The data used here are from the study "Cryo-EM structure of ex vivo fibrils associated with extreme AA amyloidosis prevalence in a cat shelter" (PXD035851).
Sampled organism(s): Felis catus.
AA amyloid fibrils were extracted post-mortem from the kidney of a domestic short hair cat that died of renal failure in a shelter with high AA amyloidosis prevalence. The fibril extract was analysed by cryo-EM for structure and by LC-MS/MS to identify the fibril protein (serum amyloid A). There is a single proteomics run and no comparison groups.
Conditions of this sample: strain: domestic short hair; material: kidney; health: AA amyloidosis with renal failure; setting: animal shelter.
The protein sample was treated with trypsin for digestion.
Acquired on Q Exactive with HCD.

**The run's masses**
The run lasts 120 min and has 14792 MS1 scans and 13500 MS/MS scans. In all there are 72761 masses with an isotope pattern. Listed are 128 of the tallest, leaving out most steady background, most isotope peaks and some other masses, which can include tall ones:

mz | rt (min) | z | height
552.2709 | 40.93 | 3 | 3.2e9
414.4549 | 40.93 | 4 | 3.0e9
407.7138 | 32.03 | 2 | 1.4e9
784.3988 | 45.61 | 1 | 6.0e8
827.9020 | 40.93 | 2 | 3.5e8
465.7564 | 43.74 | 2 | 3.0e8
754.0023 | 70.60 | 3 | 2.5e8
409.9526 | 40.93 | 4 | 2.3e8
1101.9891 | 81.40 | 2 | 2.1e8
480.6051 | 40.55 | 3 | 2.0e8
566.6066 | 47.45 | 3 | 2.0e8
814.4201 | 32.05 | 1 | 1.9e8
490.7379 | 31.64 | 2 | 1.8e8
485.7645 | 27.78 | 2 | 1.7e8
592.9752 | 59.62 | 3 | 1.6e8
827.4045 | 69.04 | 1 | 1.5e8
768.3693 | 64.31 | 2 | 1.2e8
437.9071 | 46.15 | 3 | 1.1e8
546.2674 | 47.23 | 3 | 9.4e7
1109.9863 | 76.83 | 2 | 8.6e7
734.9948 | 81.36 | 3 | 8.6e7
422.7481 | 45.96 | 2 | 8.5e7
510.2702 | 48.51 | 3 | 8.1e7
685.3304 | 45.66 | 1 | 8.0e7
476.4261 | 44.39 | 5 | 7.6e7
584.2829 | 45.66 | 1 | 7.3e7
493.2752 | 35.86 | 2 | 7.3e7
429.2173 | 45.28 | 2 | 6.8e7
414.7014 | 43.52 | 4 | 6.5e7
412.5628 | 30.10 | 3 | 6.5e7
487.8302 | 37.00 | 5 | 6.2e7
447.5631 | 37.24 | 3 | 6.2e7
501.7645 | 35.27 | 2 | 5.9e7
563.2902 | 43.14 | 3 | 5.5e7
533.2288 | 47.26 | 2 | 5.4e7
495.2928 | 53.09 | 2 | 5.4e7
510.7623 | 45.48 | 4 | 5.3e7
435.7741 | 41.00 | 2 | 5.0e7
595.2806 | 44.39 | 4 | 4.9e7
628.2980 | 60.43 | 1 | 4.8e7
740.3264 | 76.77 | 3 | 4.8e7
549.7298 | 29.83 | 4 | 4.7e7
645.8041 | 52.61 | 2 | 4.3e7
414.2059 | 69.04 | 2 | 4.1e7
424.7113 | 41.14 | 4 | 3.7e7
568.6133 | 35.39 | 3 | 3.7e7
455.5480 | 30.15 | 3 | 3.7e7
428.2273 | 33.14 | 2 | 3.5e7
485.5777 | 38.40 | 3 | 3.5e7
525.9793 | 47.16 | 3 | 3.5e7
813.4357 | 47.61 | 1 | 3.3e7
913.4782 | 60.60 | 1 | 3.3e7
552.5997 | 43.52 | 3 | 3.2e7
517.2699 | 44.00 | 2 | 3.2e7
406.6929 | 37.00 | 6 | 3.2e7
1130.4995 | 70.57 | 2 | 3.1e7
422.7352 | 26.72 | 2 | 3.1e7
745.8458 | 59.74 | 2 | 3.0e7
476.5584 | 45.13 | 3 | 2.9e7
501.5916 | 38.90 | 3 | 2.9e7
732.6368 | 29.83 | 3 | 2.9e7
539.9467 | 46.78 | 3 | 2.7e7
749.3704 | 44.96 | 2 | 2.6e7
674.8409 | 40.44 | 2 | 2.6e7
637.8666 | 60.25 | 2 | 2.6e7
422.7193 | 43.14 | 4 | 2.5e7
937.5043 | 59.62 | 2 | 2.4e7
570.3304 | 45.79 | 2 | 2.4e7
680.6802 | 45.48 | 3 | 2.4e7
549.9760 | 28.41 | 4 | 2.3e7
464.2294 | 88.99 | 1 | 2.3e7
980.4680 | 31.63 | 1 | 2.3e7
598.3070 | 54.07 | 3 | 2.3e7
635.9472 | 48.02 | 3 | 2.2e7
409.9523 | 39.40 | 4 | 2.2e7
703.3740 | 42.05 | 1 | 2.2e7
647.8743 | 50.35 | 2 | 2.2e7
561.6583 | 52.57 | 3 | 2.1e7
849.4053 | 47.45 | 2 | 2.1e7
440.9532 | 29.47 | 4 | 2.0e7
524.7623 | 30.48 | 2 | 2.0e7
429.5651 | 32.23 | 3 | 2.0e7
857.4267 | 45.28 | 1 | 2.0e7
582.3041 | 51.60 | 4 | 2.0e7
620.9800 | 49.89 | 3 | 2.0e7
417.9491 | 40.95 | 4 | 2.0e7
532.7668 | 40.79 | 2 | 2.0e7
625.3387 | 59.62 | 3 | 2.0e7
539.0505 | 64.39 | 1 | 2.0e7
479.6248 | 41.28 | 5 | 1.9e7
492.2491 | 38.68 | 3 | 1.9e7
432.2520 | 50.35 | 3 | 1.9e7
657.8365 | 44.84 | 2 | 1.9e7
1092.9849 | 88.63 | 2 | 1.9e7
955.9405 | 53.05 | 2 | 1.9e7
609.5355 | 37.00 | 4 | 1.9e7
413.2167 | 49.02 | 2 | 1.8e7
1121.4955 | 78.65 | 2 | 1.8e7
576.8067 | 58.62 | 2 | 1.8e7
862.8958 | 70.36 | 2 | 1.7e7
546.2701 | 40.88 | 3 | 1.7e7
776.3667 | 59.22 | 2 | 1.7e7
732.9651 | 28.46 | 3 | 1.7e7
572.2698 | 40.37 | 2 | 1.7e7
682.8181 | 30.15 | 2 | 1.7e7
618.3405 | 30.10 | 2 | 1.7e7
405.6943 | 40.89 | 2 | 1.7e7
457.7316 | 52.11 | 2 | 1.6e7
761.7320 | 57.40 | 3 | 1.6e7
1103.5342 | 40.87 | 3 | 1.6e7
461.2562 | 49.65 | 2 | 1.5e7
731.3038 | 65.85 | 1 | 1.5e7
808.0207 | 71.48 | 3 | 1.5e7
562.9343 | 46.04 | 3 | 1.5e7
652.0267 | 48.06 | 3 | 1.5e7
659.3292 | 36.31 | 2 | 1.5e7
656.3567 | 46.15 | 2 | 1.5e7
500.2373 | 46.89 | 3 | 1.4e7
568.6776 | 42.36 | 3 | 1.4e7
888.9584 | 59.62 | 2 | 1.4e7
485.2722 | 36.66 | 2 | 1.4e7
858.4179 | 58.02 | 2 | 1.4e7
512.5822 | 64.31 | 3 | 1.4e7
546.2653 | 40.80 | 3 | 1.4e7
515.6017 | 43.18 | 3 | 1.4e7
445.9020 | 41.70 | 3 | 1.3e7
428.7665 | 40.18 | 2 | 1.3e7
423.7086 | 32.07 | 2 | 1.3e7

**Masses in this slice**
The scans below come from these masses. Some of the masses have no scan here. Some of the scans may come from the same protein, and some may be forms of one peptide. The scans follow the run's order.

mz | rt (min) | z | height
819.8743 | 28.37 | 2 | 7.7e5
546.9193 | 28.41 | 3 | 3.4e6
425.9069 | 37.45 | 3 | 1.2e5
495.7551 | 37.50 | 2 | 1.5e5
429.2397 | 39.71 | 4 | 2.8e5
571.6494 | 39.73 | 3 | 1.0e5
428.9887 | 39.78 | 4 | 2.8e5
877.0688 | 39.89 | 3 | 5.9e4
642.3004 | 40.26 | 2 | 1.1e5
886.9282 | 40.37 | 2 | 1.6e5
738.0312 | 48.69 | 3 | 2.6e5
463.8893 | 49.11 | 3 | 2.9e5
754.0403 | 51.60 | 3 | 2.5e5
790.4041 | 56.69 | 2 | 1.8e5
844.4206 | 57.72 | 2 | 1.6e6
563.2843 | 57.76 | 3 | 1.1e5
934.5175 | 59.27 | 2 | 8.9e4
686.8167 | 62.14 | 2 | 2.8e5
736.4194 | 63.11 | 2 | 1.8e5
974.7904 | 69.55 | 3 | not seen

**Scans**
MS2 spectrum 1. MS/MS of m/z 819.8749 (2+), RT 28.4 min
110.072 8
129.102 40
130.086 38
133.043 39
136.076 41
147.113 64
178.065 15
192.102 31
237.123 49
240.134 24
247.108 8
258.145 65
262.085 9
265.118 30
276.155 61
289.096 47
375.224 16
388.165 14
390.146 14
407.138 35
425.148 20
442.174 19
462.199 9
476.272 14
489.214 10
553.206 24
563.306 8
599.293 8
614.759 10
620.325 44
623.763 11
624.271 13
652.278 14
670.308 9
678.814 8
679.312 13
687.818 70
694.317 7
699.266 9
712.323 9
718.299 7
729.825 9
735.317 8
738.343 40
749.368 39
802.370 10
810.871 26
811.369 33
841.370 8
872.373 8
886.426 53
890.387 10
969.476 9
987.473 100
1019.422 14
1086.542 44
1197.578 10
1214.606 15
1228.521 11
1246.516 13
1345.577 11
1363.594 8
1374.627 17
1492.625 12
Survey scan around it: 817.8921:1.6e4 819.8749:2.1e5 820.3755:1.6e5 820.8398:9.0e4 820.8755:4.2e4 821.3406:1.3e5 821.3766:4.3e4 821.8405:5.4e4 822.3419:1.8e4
Peaks accounted for: imm H at 110.072, y1-H2O at 129.102, y1-NH3 at 130.086, imm C(cam) at 133.043, imm Y at 136.076, y1 at 147.113, a2 at 237.123, b2-H2O at 247.108, y2-H2O at 258.145, internal-TC(cam) at 262.085, b2 at 265.118, y2 at 276.155, internal-C(cam)Q at 289.096, y3 at 375.224, internal-C(cam)QV at 388.165, internal-TC(cam)Q at 390.146, b3-H2O at 407.138, b3 at 425.148, y4 at 476.272, internal-TC(cam)QV at 489.214, b4 at 553.206, y5 at 563.306, y11-NH3++ at 599.293, y6 at 620.325, b11-H2O++ at 623.763, b5 at 652.278, y12-H2O++ at 678.814, y12-NH3++ at 679.312, y12++ at 687.818, y13-NH3++ at 729.825, b6-H2O at 735.317, y13++ at 738.343, y7 at 749.368, parent-H2O++ at 810.871, parent-NH3++ at 811.369, b7-H2O at 872.373, y8 at 886.426, b7 at 890.387, y9 at 987.473, b8 at 1019.422, y10 at 1086.542, y11-NH3 at 1197.578, y11 at 1214.606, b11-H2O at 1246.516, b12-H2O at 1345.577, b12 at 1363.594, y12 at 1374.627, b13 at 1492.625
ID: YTC(cam)QVTHEGSTVEK
Chance of being right: 0.99

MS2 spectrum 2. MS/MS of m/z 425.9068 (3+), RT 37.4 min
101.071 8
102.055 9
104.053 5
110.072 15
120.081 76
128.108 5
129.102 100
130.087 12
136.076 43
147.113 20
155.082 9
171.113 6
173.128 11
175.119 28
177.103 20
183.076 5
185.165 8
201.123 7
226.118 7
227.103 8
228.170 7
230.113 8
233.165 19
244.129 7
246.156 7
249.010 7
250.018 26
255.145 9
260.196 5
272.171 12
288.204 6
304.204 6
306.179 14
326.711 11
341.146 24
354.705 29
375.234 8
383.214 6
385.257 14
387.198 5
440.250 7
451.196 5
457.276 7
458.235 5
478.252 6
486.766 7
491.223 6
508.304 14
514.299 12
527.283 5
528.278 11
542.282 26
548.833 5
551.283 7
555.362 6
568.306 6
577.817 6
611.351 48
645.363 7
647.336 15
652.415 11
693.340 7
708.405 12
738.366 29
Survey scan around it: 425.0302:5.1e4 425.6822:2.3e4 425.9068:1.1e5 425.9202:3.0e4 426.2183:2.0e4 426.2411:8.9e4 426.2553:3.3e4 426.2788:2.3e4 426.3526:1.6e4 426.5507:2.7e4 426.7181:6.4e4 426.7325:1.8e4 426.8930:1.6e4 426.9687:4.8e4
Peaks accounted for: imm Q at 101.071, imm E at 102.055, y1 at 175.119, b2 at 228.170, y2-NH3 at 255.145, y2 at 272.171, y5++ at 306.179, internal-PDQ at 341.146, y6++ at 354.705, y3 at 385.257, b4 at 440.250, y4 at 514.299, b5-NH3 at 551.283, b5 at 568.306, y5 at 611.351, y6 at 708.405
ID: KVPDQPPELPR
Chance of being right: 0.99

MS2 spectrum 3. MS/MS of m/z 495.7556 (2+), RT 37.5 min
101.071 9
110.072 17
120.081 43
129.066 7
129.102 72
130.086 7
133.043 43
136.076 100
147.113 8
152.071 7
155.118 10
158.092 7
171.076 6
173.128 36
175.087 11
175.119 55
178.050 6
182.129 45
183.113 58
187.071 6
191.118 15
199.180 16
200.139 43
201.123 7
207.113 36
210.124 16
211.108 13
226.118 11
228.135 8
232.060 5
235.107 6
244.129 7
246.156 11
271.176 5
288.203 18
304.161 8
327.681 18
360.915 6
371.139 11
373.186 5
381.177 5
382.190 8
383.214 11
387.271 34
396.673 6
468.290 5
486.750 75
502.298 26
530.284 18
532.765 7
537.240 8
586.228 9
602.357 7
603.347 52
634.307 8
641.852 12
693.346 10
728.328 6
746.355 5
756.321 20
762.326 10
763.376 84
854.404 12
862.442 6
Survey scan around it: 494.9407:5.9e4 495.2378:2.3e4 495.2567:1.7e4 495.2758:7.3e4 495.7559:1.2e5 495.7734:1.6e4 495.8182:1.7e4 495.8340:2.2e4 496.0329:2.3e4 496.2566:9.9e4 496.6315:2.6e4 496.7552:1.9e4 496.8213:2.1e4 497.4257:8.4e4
Peaks accounted for: a1 at 101.071, imm C(cam) at 133.043, y1-NH3 at 158.092, y1 at 175.119, a2 at 200.139, b2-H2O at 210.124, b2-NH3 at 211.108, b2 at 228.135, y2-NH3 at 271.176, y2 at 288.203, b3-NH3 at 371.139, y6-H2O++ at 373.186, y6++ at 382.190, y3 at 387.271, parent-H2O++ at 486.750, y4 at 502.298, b5-H2O at 586.228, y5 at 603.347, y6-NH3 at 746.355, y6 at 763.376, y7 at 862.442
ID: QVC(cam)TDVLR
Chance of being right: 0.99

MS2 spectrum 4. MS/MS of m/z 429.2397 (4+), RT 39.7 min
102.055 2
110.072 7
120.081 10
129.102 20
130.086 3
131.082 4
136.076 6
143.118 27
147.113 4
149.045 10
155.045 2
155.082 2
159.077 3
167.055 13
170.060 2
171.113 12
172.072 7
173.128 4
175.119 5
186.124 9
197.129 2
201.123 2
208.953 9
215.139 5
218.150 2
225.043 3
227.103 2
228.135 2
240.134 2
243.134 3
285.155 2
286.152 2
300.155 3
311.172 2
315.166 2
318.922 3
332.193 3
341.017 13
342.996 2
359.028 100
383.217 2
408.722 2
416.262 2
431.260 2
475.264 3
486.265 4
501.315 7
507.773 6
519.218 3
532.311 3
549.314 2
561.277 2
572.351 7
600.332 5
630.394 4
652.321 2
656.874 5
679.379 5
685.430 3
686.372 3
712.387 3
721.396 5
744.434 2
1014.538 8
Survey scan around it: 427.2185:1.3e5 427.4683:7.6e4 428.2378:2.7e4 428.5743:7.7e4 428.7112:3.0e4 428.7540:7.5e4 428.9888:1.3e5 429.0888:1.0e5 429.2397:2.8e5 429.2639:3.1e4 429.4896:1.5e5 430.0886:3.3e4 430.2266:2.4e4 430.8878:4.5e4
Peaks accounted for: imm E at 102.055, imm H at 110.072, imm F at 120.081, y1-H2O at 129.102, y1-NH3 at 130.086, a2 at 131.082, y1 at 147.113, b2 at 159.077, y2-NH3 at 201.123, y2 at 218.150, internal-VNA at 285.155, internal-GIE at 300.155, y3-NH3 at 315.166, y3 at 332.193, y7++ at 408.722, y4 at 431.260, y9++ at 507.773, y5 at 532.311, y11++ at 600.332, y12++ at 656.874, y6 at 679.379, y13-H2O++ at 712.387, y13++ at 721.396, y9 at 1014.538
ID: TGIELGKPTHFTVNAK via the M+1 peak
Chance of being right: 0.99

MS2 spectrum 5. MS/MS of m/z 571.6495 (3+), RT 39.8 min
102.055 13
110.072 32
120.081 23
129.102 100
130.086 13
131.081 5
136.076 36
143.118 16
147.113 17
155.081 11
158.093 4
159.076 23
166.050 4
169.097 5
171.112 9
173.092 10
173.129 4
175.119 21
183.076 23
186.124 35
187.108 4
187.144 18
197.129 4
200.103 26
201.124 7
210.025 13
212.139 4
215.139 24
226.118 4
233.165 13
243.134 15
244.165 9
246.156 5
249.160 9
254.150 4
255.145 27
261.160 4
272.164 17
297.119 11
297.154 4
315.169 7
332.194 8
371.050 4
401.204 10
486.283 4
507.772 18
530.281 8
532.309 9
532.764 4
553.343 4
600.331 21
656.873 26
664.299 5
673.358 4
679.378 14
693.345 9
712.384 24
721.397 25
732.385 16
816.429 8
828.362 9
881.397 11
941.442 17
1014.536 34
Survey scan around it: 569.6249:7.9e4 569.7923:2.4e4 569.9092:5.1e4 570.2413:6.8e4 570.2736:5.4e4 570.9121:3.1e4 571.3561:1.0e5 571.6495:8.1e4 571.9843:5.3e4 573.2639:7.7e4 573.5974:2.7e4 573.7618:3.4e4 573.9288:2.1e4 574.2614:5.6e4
Peaks accounted for: imm E at 102.055, imm H at 110.072, imm F at 120.081, y1-H2O at 129.102, y1-NH3 at 130.086, a2 at 131.081, y1 at 147.113, b2 at 159.076, y2-NH3 at 201.124, a3 at 244.165, b3-H2O at 254.150, b3 at 272.164, y3-NH3 at 315.169, y3 at 332.194, b4 at 401.204, y9++ at 507.772, y5 at 532.309, y11++ at 600.331, y12++ at 656.873, y6 at 679.378, y13-H2O++ at 712.384, y13++ at 721.397, y9 at 1014.536
ID: TGIELGKPTHFTVNAK
Chance of being right: 0.99

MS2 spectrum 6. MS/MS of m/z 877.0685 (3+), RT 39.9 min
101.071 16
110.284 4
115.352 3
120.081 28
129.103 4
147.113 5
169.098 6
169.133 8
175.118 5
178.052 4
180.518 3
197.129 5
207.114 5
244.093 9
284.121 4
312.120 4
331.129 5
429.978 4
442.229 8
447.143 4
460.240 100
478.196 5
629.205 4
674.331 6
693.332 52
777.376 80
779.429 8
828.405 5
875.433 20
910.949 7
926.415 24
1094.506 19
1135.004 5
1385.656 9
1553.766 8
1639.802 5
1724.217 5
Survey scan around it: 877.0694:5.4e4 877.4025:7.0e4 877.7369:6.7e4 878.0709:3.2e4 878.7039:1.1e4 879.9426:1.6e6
Peaks accounted for: imm Q at 101.071, imm F at 120.081, y1-H2O at 129.103, y1 at 147.113, internal-AP at 169.098, internal-PV-CO at 169.133, internal-PV at 197.129, a2 at 207.114, internal-QD at 244.093, y4-H2O at 442.229, y4 at 460.240, b4 at 478.196, y6 at 674.331, y13++ at 693.332, y15++ at 777.376, y17++ at 875.433, y18++ at 910.949, y13 at 1385.656, y15 at 1553.766
ID: FSQDTDDAPVPAPAGDQKDVDPSEK
Chance of being right: 0.90

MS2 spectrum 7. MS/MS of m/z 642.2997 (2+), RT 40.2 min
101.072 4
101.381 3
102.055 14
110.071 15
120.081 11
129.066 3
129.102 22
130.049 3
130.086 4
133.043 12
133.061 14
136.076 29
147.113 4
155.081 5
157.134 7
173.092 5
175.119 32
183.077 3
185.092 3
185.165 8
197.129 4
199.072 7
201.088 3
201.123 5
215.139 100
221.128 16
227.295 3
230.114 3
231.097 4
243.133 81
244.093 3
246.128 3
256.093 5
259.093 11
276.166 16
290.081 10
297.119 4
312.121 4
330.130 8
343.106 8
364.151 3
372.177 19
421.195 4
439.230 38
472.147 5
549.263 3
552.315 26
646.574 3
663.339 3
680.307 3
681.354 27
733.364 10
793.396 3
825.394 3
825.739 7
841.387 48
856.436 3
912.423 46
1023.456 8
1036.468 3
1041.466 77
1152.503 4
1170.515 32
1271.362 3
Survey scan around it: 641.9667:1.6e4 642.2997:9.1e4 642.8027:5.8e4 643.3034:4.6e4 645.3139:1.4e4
Peaks accounted for: imm E at 102.055, imm C(cam) at 133.043, imm Y at 136.076, internal-EA-CO at 173.092, y1 at 175.119, internal-EA-H2O at 183.077, internal-EA at 201.088, a2 at 215.139, internal-EE-CO at 231.097, b2 at 243.133, internal-EE at 259.093, y2 at 276.166, internal-C(cam)E at 290.081, internal-EEA-H2O at 312.121, internal-EEA at 330.130, b3 at 372.177, y6++ at 421.195, y3 at 439.230, y4 at 552.315, y5-H2O at 663.339, y5 at 681.354, y6 at 841.387, y7 at 912.423, y8-H2O at 1023.456, y8 at 1041.466, y9-H2O at 1152.503, y9 at 1170.515
ID: IEEAC(cam)EIYTR
Chance of being right: 0.99

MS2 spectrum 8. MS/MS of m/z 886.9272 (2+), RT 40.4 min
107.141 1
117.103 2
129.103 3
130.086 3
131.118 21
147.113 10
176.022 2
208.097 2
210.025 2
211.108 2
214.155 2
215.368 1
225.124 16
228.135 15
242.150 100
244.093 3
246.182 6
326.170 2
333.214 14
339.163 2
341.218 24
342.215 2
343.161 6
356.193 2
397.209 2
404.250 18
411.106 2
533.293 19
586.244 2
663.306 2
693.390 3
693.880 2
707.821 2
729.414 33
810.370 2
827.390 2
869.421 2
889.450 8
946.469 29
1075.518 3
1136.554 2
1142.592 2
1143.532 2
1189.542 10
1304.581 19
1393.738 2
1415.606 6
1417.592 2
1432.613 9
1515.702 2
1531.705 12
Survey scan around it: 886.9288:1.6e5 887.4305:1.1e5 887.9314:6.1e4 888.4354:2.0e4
Peaks accounted for: y1-H2O at 129.103, y1-NH3 at 130.086, y1 at 147.113, a2 at 214.155, b2-NH3 at 225.124, internal-QV at 228.135, b2 at 242.150, internal-QD at 244.093, y2 at 246.182, internal-PVE at 326.170, y3 at 333.214, b3 at 341.218, internal-VQD at 343.161, internal-QVQ at 356.193, internal-PVEA at 397.209, y4 at 404.250, y5 at 533.293, y13-H2O++ at 707.821, y7 at 729.414, b7-NH3 at 810.370, b7 at 827.390, y8 at 889.450, y9 at 946.469, y10 at 1075.518, y11 at 1189.542, y12 at 1304.581, y13-NH3 at 1415.606, y14 at 1531.705
ID: IQVQDNEGC(cam)PVEASVK
Chance of being right: 0.99

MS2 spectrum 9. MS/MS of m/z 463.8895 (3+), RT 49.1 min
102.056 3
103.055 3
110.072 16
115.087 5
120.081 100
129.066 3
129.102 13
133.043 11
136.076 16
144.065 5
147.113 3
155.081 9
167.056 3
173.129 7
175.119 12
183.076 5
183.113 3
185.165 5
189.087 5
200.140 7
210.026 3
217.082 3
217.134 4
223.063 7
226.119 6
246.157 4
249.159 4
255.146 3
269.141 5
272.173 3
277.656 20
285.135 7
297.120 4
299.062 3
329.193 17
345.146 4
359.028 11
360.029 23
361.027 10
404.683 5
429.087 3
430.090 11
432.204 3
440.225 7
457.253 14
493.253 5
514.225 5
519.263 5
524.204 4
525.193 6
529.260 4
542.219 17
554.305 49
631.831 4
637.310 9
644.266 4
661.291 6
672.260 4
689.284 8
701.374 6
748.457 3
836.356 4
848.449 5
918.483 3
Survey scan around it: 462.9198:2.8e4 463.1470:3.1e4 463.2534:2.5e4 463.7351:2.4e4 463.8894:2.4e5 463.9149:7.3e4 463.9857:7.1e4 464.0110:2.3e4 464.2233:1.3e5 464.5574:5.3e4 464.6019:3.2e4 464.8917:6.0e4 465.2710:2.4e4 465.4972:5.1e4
Peaks accounted for: imm H at 110.072, imm F at 120.081, a1 at 133.043, internal-GP at 155.081, y1 at 175.119, internal-PQ at 226.119, y2-NH3 at 255.146, y5-NH3++ at 269.141, y2 at 272.173, y5++ at 277.656, internal-FH at 285.135, y3 at 329.193, b5++ at 345.146, internal-FHF at 432.204, y4-NH3 at 440.225, y4 at 457.253, y8++ at 493.253, a4 at 514.225, b4-H2O at 524.204, internal-PFHF at 529.260, b4 at 542.219, y5 at 554.305, a5 at 661.291, b5 at 689.284, y6 at 701.374, b6 at 836.356, y7 at 848.449
ID: C(cam)PFHFFPQGPR
Chance of being right: 0.99

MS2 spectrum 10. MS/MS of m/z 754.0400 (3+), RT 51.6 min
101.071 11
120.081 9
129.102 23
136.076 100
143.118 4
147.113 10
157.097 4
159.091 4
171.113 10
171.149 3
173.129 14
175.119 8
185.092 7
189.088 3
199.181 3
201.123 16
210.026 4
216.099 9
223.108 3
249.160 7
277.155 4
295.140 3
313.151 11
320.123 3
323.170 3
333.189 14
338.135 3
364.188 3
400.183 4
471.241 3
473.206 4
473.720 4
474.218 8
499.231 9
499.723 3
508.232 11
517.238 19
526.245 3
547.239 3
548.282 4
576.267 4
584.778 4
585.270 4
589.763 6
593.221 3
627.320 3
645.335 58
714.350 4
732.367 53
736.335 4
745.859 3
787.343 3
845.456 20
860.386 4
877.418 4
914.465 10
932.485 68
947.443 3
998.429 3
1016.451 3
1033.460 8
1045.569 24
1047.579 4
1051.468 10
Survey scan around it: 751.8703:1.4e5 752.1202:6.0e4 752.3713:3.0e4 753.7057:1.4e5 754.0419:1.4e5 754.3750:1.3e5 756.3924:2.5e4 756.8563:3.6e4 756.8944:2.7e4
Peaks accounted for: a1 at 101.071, y1-H2O at 129.102, imm Y at 136.076, y1 at 147.113, internal-SP-CO at 157.097, imm W at 159.091, internal-LS-CO at 173.129, internal-SP at 185.092, internal-LS at 201.123, b2 at 216.099, internal-YL-CO at 249.160, internal-YL at 277.155, internal-PSQ-H2O at 295.140, internal-PSQ at 313.151, internal-SSY-H2O at 320.123, y5++ at 323.170, y2 at 333.189, internal-SSY at 338.135, internal-SYL at 364.188, internal-SPSQ at 400.183, b9-H2O++ at 473.720, b9-NH3++ at 474.218, internal-PSQW at 499.231, b10-H2O++ at 517.238, b10++ at 526.245, y4 at 548.282, y5-H2O at 627.320, y5 at 645.335, y6-H2O at 714.350, y6 at 732.367, y7 at 845.456, b8-NH3 at 860.386, b8 at 877.418, y8-H2O at 914.465, y8 at 932.485, b10-H2O at 1033.460, y9 at 1045.569, b10 at 1051.468
ID: QSNNKYAASSYLSLSPSQWK via the M+1 peak
Chance of being right: 0.99

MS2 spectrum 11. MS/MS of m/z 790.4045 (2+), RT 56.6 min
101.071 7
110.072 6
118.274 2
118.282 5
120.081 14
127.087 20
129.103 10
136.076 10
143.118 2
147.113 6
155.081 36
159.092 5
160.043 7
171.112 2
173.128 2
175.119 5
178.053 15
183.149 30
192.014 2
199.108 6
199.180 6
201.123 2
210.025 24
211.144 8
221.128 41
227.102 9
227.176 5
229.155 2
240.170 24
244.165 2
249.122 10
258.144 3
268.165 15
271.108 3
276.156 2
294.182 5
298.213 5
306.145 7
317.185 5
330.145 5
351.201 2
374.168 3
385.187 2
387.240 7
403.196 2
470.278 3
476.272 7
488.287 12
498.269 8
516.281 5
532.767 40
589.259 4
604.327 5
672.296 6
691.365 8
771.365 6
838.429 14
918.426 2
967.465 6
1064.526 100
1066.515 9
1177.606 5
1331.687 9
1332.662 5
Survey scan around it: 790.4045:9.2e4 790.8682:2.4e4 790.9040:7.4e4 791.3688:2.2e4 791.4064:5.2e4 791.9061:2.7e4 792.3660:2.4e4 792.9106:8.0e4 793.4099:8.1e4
Peaks accounted for: imm F at 120.081, internal-GP-CO at 127.087, y1-H2O at 129.103, y1 at 147.113, internal-GP at 155.081, internal-TV-CO at 173.128, internal-PI-CO at 183.149, internal-PE-CO at 199.108, internal-TV at 201.123, internal-PI at 211.144, a2 at 221.128, internal-PE at 227.102, b2 at 249.122, y2-H2O at 258.144, internal-GPI at 268.165, y2 at 276.156, b3 at 306.145, internal-PEF at 374.168, b4-H2O at 385.187, b4 at 403.196, y4 at 476.272, a5 at 488.287, b5-H2O at 498.269, b5 at 516.281, y10++ at 532.767, internal-PEFSGA at 589.259, y6 at 604.327, y7 at 691.365, y8 at 838.429, y9 at 967.465, y10 at 1064.526, y11 at 1177.606, y13 at 1331.687
ID: TFGPIPEFSGATVEK
Chance of being right: 0.99

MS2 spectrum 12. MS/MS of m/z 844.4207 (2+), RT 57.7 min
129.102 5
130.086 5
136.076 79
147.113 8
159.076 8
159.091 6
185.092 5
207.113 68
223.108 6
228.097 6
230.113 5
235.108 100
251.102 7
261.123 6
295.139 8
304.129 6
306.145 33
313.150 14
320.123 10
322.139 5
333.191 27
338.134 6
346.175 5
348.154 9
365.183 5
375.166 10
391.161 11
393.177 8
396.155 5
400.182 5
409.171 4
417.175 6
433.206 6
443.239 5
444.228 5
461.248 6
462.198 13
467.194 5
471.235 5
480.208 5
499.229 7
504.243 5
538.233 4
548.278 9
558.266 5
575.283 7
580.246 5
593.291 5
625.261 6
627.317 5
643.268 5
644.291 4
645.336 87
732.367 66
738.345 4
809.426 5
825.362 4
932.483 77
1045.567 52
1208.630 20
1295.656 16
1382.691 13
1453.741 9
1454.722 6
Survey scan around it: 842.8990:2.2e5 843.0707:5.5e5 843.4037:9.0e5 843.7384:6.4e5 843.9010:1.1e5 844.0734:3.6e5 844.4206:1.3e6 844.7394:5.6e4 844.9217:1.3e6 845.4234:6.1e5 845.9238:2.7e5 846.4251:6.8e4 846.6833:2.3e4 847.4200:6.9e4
Peaks accounted for: y1-H2O at 129.102, y1-NH3 at 130.086, imm Y at 136.076, y1 at 147.113, internal-AS at 159.076, imm W at 159.091, internal-SP at 185.092, a2 at 207.113, internal-SY-CO at 223.108, internal-AAS at 230.113, b2 at 235.108, internal-SY at 251.102, internal-PSQ-H2O at 295.139, b3 at 306.145, internal-PSQ at 313.150, internal-SSY-H2O at 320.123, y2 at 333.191, internal-SSY at 338.134, a4 at 365.183, b4-H2O at 375.166, b4 at 393.177, internal-SPSQ at 400.182, internal-ASSY at 409.171, y3-H2O at 443.239, y3-NH3 at 444.228, y3 at 461.248, b5-H2O at 462.198, b5 at 480.208, internal-PSQW at 499.229, y4 at 548.278, b6-H2O at 625.261, b6 at 643.268, y5 at 645.336, y6 at 732.367, b7-H2O at 738.345, y8 at 932.483, y9 at 1045.567, y10 at 1208.630, y11 at 1295.656, y12 at 1382.691, y13 at 1453.741
ID: YAASSYLSLSPSQWK
Chance of being right: 0.99

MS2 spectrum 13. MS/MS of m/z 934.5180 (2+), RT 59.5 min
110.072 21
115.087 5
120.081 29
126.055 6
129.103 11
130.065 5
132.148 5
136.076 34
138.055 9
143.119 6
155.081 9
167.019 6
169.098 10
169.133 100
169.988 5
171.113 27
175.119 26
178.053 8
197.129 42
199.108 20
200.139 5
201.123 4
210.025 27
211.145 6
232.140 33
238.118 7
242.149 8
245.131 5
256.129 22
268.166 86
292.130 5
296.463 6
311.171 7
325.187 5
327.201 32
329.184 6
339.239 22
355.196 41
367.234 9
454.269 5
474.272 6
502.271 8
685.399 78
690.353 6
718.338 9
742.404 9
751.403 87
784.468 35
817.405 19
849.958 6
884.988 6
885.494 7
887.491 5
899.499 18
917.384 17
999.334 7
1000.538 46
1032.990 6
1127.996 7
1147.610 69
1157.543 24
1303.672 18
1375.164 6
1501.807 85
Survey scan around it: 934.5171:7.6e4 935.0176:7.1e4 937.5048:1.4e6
Peaks accounted for: no assignments
ID: unknown

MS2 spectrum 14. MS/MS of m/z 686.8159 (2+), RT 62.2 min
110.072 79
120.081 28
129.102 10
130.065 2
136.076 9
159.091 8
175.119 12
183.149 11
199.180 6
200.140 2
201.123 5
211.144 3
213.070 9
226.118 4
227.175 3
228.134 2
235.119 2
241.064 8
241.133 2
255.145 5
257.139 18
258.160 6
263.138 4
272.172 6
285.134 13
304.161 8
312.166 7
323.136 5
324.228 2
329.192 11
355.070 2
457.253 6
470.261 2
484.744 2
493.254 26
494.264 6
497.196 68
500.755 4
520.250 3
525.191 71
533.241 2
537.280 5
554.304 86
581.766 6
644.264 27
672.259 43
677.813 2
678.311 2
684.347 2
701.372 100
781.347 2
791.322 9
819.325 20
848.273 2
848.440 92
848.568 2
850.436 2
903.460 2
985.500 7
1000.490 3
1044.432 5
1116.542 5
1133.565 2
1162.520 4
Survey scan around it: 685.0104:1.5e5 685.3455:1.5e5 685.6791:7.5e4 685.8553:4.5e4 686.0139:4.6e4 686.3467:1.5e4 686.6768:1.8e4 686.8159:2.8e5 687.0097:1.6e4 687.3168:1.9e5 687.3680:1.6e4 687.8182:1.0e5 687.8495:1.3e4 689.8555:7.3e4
Against scan 9, this peptide measures about 17.03 Da lighter. Recurring here: scan 9's y1, y2, y3, y4, y5, y6, y7 and y8++. Moved by the same mass: that scan's b4 to 525.191, b5 to 672.259, b6 to 819.325.
Peaks accounted for: imm H at 110.072, imm F at 120.081, y1 at 175.119, a2 at 213.070, internal-PQ at 226.118, b2 at 241.064, y2-NH3 at 255.145, internal-FH-CO at 257.139, y2 at 272.172, internal-FH at 285.134, y3-NH3 at 312.166, y3 at 329.192, y4 at 457.253, y8-NH3++ at 484.744, y8++ at 493.254, a4 at 497.196, b4 at 525.191, y5-NH3 at 537.280, y5 at 554.304, a5 at 644.264, b5 at 672.259, parent-H2O++ at 677.813, parent-H2O++ 13C at 678.311, y6-NH3 at 684.347, y6 at 701.372, b6 at 819.325, y7 at 848.440, y8 at 985.500, b8 at 1044.432
ID: C(pyrocam)PFHFFPQGPR
Chance of being right: 0.75
Close rivals: something else (confidence 0.25)

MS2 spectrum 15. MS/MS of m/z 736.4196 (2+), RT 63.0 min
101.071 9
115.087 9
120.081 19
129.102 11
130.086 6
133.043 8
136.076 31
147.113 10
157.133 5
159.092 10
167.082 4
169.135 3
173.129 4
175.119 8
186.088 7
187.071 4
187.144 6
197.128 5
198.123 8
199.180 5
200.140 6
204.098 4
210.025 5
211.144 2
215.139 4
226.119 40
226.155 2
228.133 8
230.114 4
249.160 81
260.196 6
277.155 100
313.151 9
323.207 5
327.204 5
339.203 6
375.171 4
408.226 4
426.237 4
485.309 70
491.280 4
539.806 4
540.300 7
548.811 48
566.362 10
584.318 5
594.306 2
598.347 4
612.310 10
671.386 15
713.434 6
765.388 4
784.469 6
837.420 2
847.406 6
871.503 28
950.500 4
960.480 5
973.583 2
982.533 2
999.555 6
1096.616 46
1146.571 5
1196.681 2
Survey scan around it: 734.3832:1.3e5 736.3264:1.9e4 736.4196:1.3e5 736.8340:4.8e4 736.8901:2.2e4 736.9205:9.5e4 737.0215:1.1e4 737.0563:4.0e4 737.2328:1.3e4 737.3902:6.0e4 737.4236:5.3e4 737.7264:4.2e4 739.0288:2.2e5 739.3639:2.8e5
Peaks accounted for: imm Q at 101.071, y1-H2O at 129.102, y1-NH3 at 130.086, imm Y at 136.076, y1 at 147.113, imm W at 159.092, internal-VP-CO at 169.135, internal-VP at 197.128, internal-PQ-CO at 198.123, internal-PQ at 226.119, a2 at 249.160, y2 at 260.196, b2 at 277.155, internal-PQS at 313.151, internal-PQI at 339.203, internal-PQSL at 426.237, y4 at 485.309, y8-H2O++ at 491.280, y9-H2O++ at 539.806, y9-NH3++ at 540.300, y9++ at 548.811, y10++ at 598.347, internal-PQSLW at 612.310, y5 at 671.386, y6 at 784.469, y7 at 871.503, y8-NH3 at 982.533, y8 at 999.555, y9 at 1096.616
ID: LYVPQSLWPQIK
Chance of being right: 0.99

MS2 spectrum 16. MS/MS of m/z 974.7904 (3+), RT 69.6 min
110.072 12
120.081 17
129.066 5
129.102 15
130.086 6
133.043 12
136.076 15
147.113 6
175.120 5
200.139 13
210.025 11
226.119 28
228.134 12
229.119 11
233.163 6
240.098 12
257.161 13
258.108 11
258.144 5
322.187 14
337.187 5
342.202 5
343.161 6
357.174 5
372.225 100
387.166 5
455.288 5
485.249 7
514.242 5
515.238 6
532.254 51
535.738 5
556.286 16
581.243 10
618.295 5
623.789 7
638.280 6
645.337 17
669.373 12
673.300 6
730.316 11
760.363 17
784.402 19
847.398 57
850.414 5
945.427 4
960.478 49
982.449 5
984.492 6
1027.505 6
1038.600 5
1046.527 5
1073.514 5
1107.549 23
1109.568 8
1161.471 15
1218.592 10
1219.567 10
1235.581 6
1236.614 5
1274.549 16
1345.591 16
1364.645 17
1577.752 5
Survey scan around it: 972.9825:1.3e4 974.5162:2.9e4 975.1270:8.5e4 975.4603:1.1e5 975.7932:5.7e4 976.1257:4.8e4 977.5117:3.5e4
Peaks accounted for: imm H at 110.072, imm F at 120.081, internal-AG at 129.066, y1-H2O at 129.102, y1-NH3 at 130.086, imm C(cam) at 133.043, imm Y at 136.076, y1 at 147.113, internal-PQ at 226.119, internal-LD at 229.119, internal-EQ-H2O at 240.098, y2-H2O at 257.161, internal-EQ at 258.108, y2-NH3 at 258.144, b3 at 322.187, internal-GGVE at 343.161, internal-VEQ at 357.174, y3 at 372.225, b4 at 485.249, y4-H2O at 514.242, y4 at 532.254, b5 at 556.286, b10++ at 581.243, y5 at 645.337, b6 at 669.373, b12++ at 673.300, b14++ at 730.316, y6 at 760.363, b7 at 784.402, y7 at 847.398, y8 at 960.478, y9 at 1107.549, b10 at 1161.471, y10-NH3 at 1218.592, y22++ at 1219.567, b11 at 1274.549, b12 at 1345.591, y11 at 1364.645, y14 at 1577.752
ID: AIHYALDC(cam)C(cam)GLAGGVEQFISDIC(cam)PQK
Chance of being right: 0.99

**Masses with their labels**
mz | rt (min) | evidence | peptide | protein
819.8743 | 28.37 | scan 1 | YTC(cam)QVTHEGSTVEK | IgG lambda chain constant region (A0A291NH33)
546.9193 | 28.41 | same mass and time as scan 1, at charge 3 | YTC(cam)QVTHEGSTVEK | IgG lambda chain constant region (A0A291NH33)
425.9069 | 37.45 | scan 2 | KVPDQPPELPR | NUCB1
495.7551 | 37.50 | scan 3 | QVC(cam)TDVLR | COL21A1
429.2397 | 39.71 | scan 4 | TGIELGKPTHFTVNAK via the M+1 peak | FLNA
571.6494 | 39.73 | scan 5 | TGIELGKPTHFTVNAK | FLNA
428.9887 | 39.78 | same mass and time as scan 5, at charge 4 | TGIELGKPTHFTVNAK | FLNA
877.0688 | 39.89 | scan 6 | FSQDTDDAPVPAPAGDQKDVDPSEK | NUCB1
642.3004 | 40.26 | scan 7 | IEEAC(cam)EIYTR | NAPA
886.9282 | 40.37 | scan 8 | IQVQDNEGC(cam)PVEASVK | FLNA
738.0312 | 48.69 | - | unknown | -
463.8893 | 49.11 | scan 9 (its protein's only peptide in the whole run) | C(cam)PFHFFPQGPR | ODAPH (rests on one peptide)
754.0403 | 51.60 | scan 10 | QSNNKYAASSYLSLSPSQWK via the M+1 peak | IgG lambda chain constant region (A0A291NH33)
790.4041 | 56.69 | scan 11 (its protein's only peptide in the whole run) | TFGPIPEFSGATVEK | CRYL1 (rests on one peptide)
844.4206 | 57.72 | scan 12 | YAASSYLSLSPSQWK | IgG lambda chain constant region (A0A291NH33)
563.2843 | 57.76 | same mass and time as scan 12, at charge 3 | YAASSYLSLSPSQWK | IgG lambda chain constant region (A0A291NH33)
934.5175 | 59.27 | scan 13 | unknown | -
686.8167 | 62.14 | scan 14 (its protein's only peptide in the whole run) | C(pyrocam)PFHFFPQGPR (uncertain) | ODAPH, if the peptide is right (rests on one peptide)
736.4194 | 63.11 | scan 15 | LYVPQSLWPQIK | ALDH4A1
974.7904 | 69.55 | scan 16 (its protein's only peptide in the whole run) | AIHYALDC(cam)C(cam)GLAGGVEQFISDIC(cam)PQK | CD9 (rests on one peptide)

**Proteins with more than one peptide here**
- Scans 1, 10 and 12: 3 peptides of IgG lambda chain constant region (A0A291NH33). These scans cover residues 26-45 and 50-63 of its 71 residues.
- Scans 2 and 6: 2 peptides of Nucleobindin-1 (NUCB1, A0ABI8A8E5). These scans cover residues 423-458 of its 464 residues.
- Scans 4, 5 and 8: 2 peptides of Calponin-homology (CH) domain-containing protein (FLNA, A0ABI7VSR4). These scans cover residues 709-724 and 885-900 of its 2647 residues.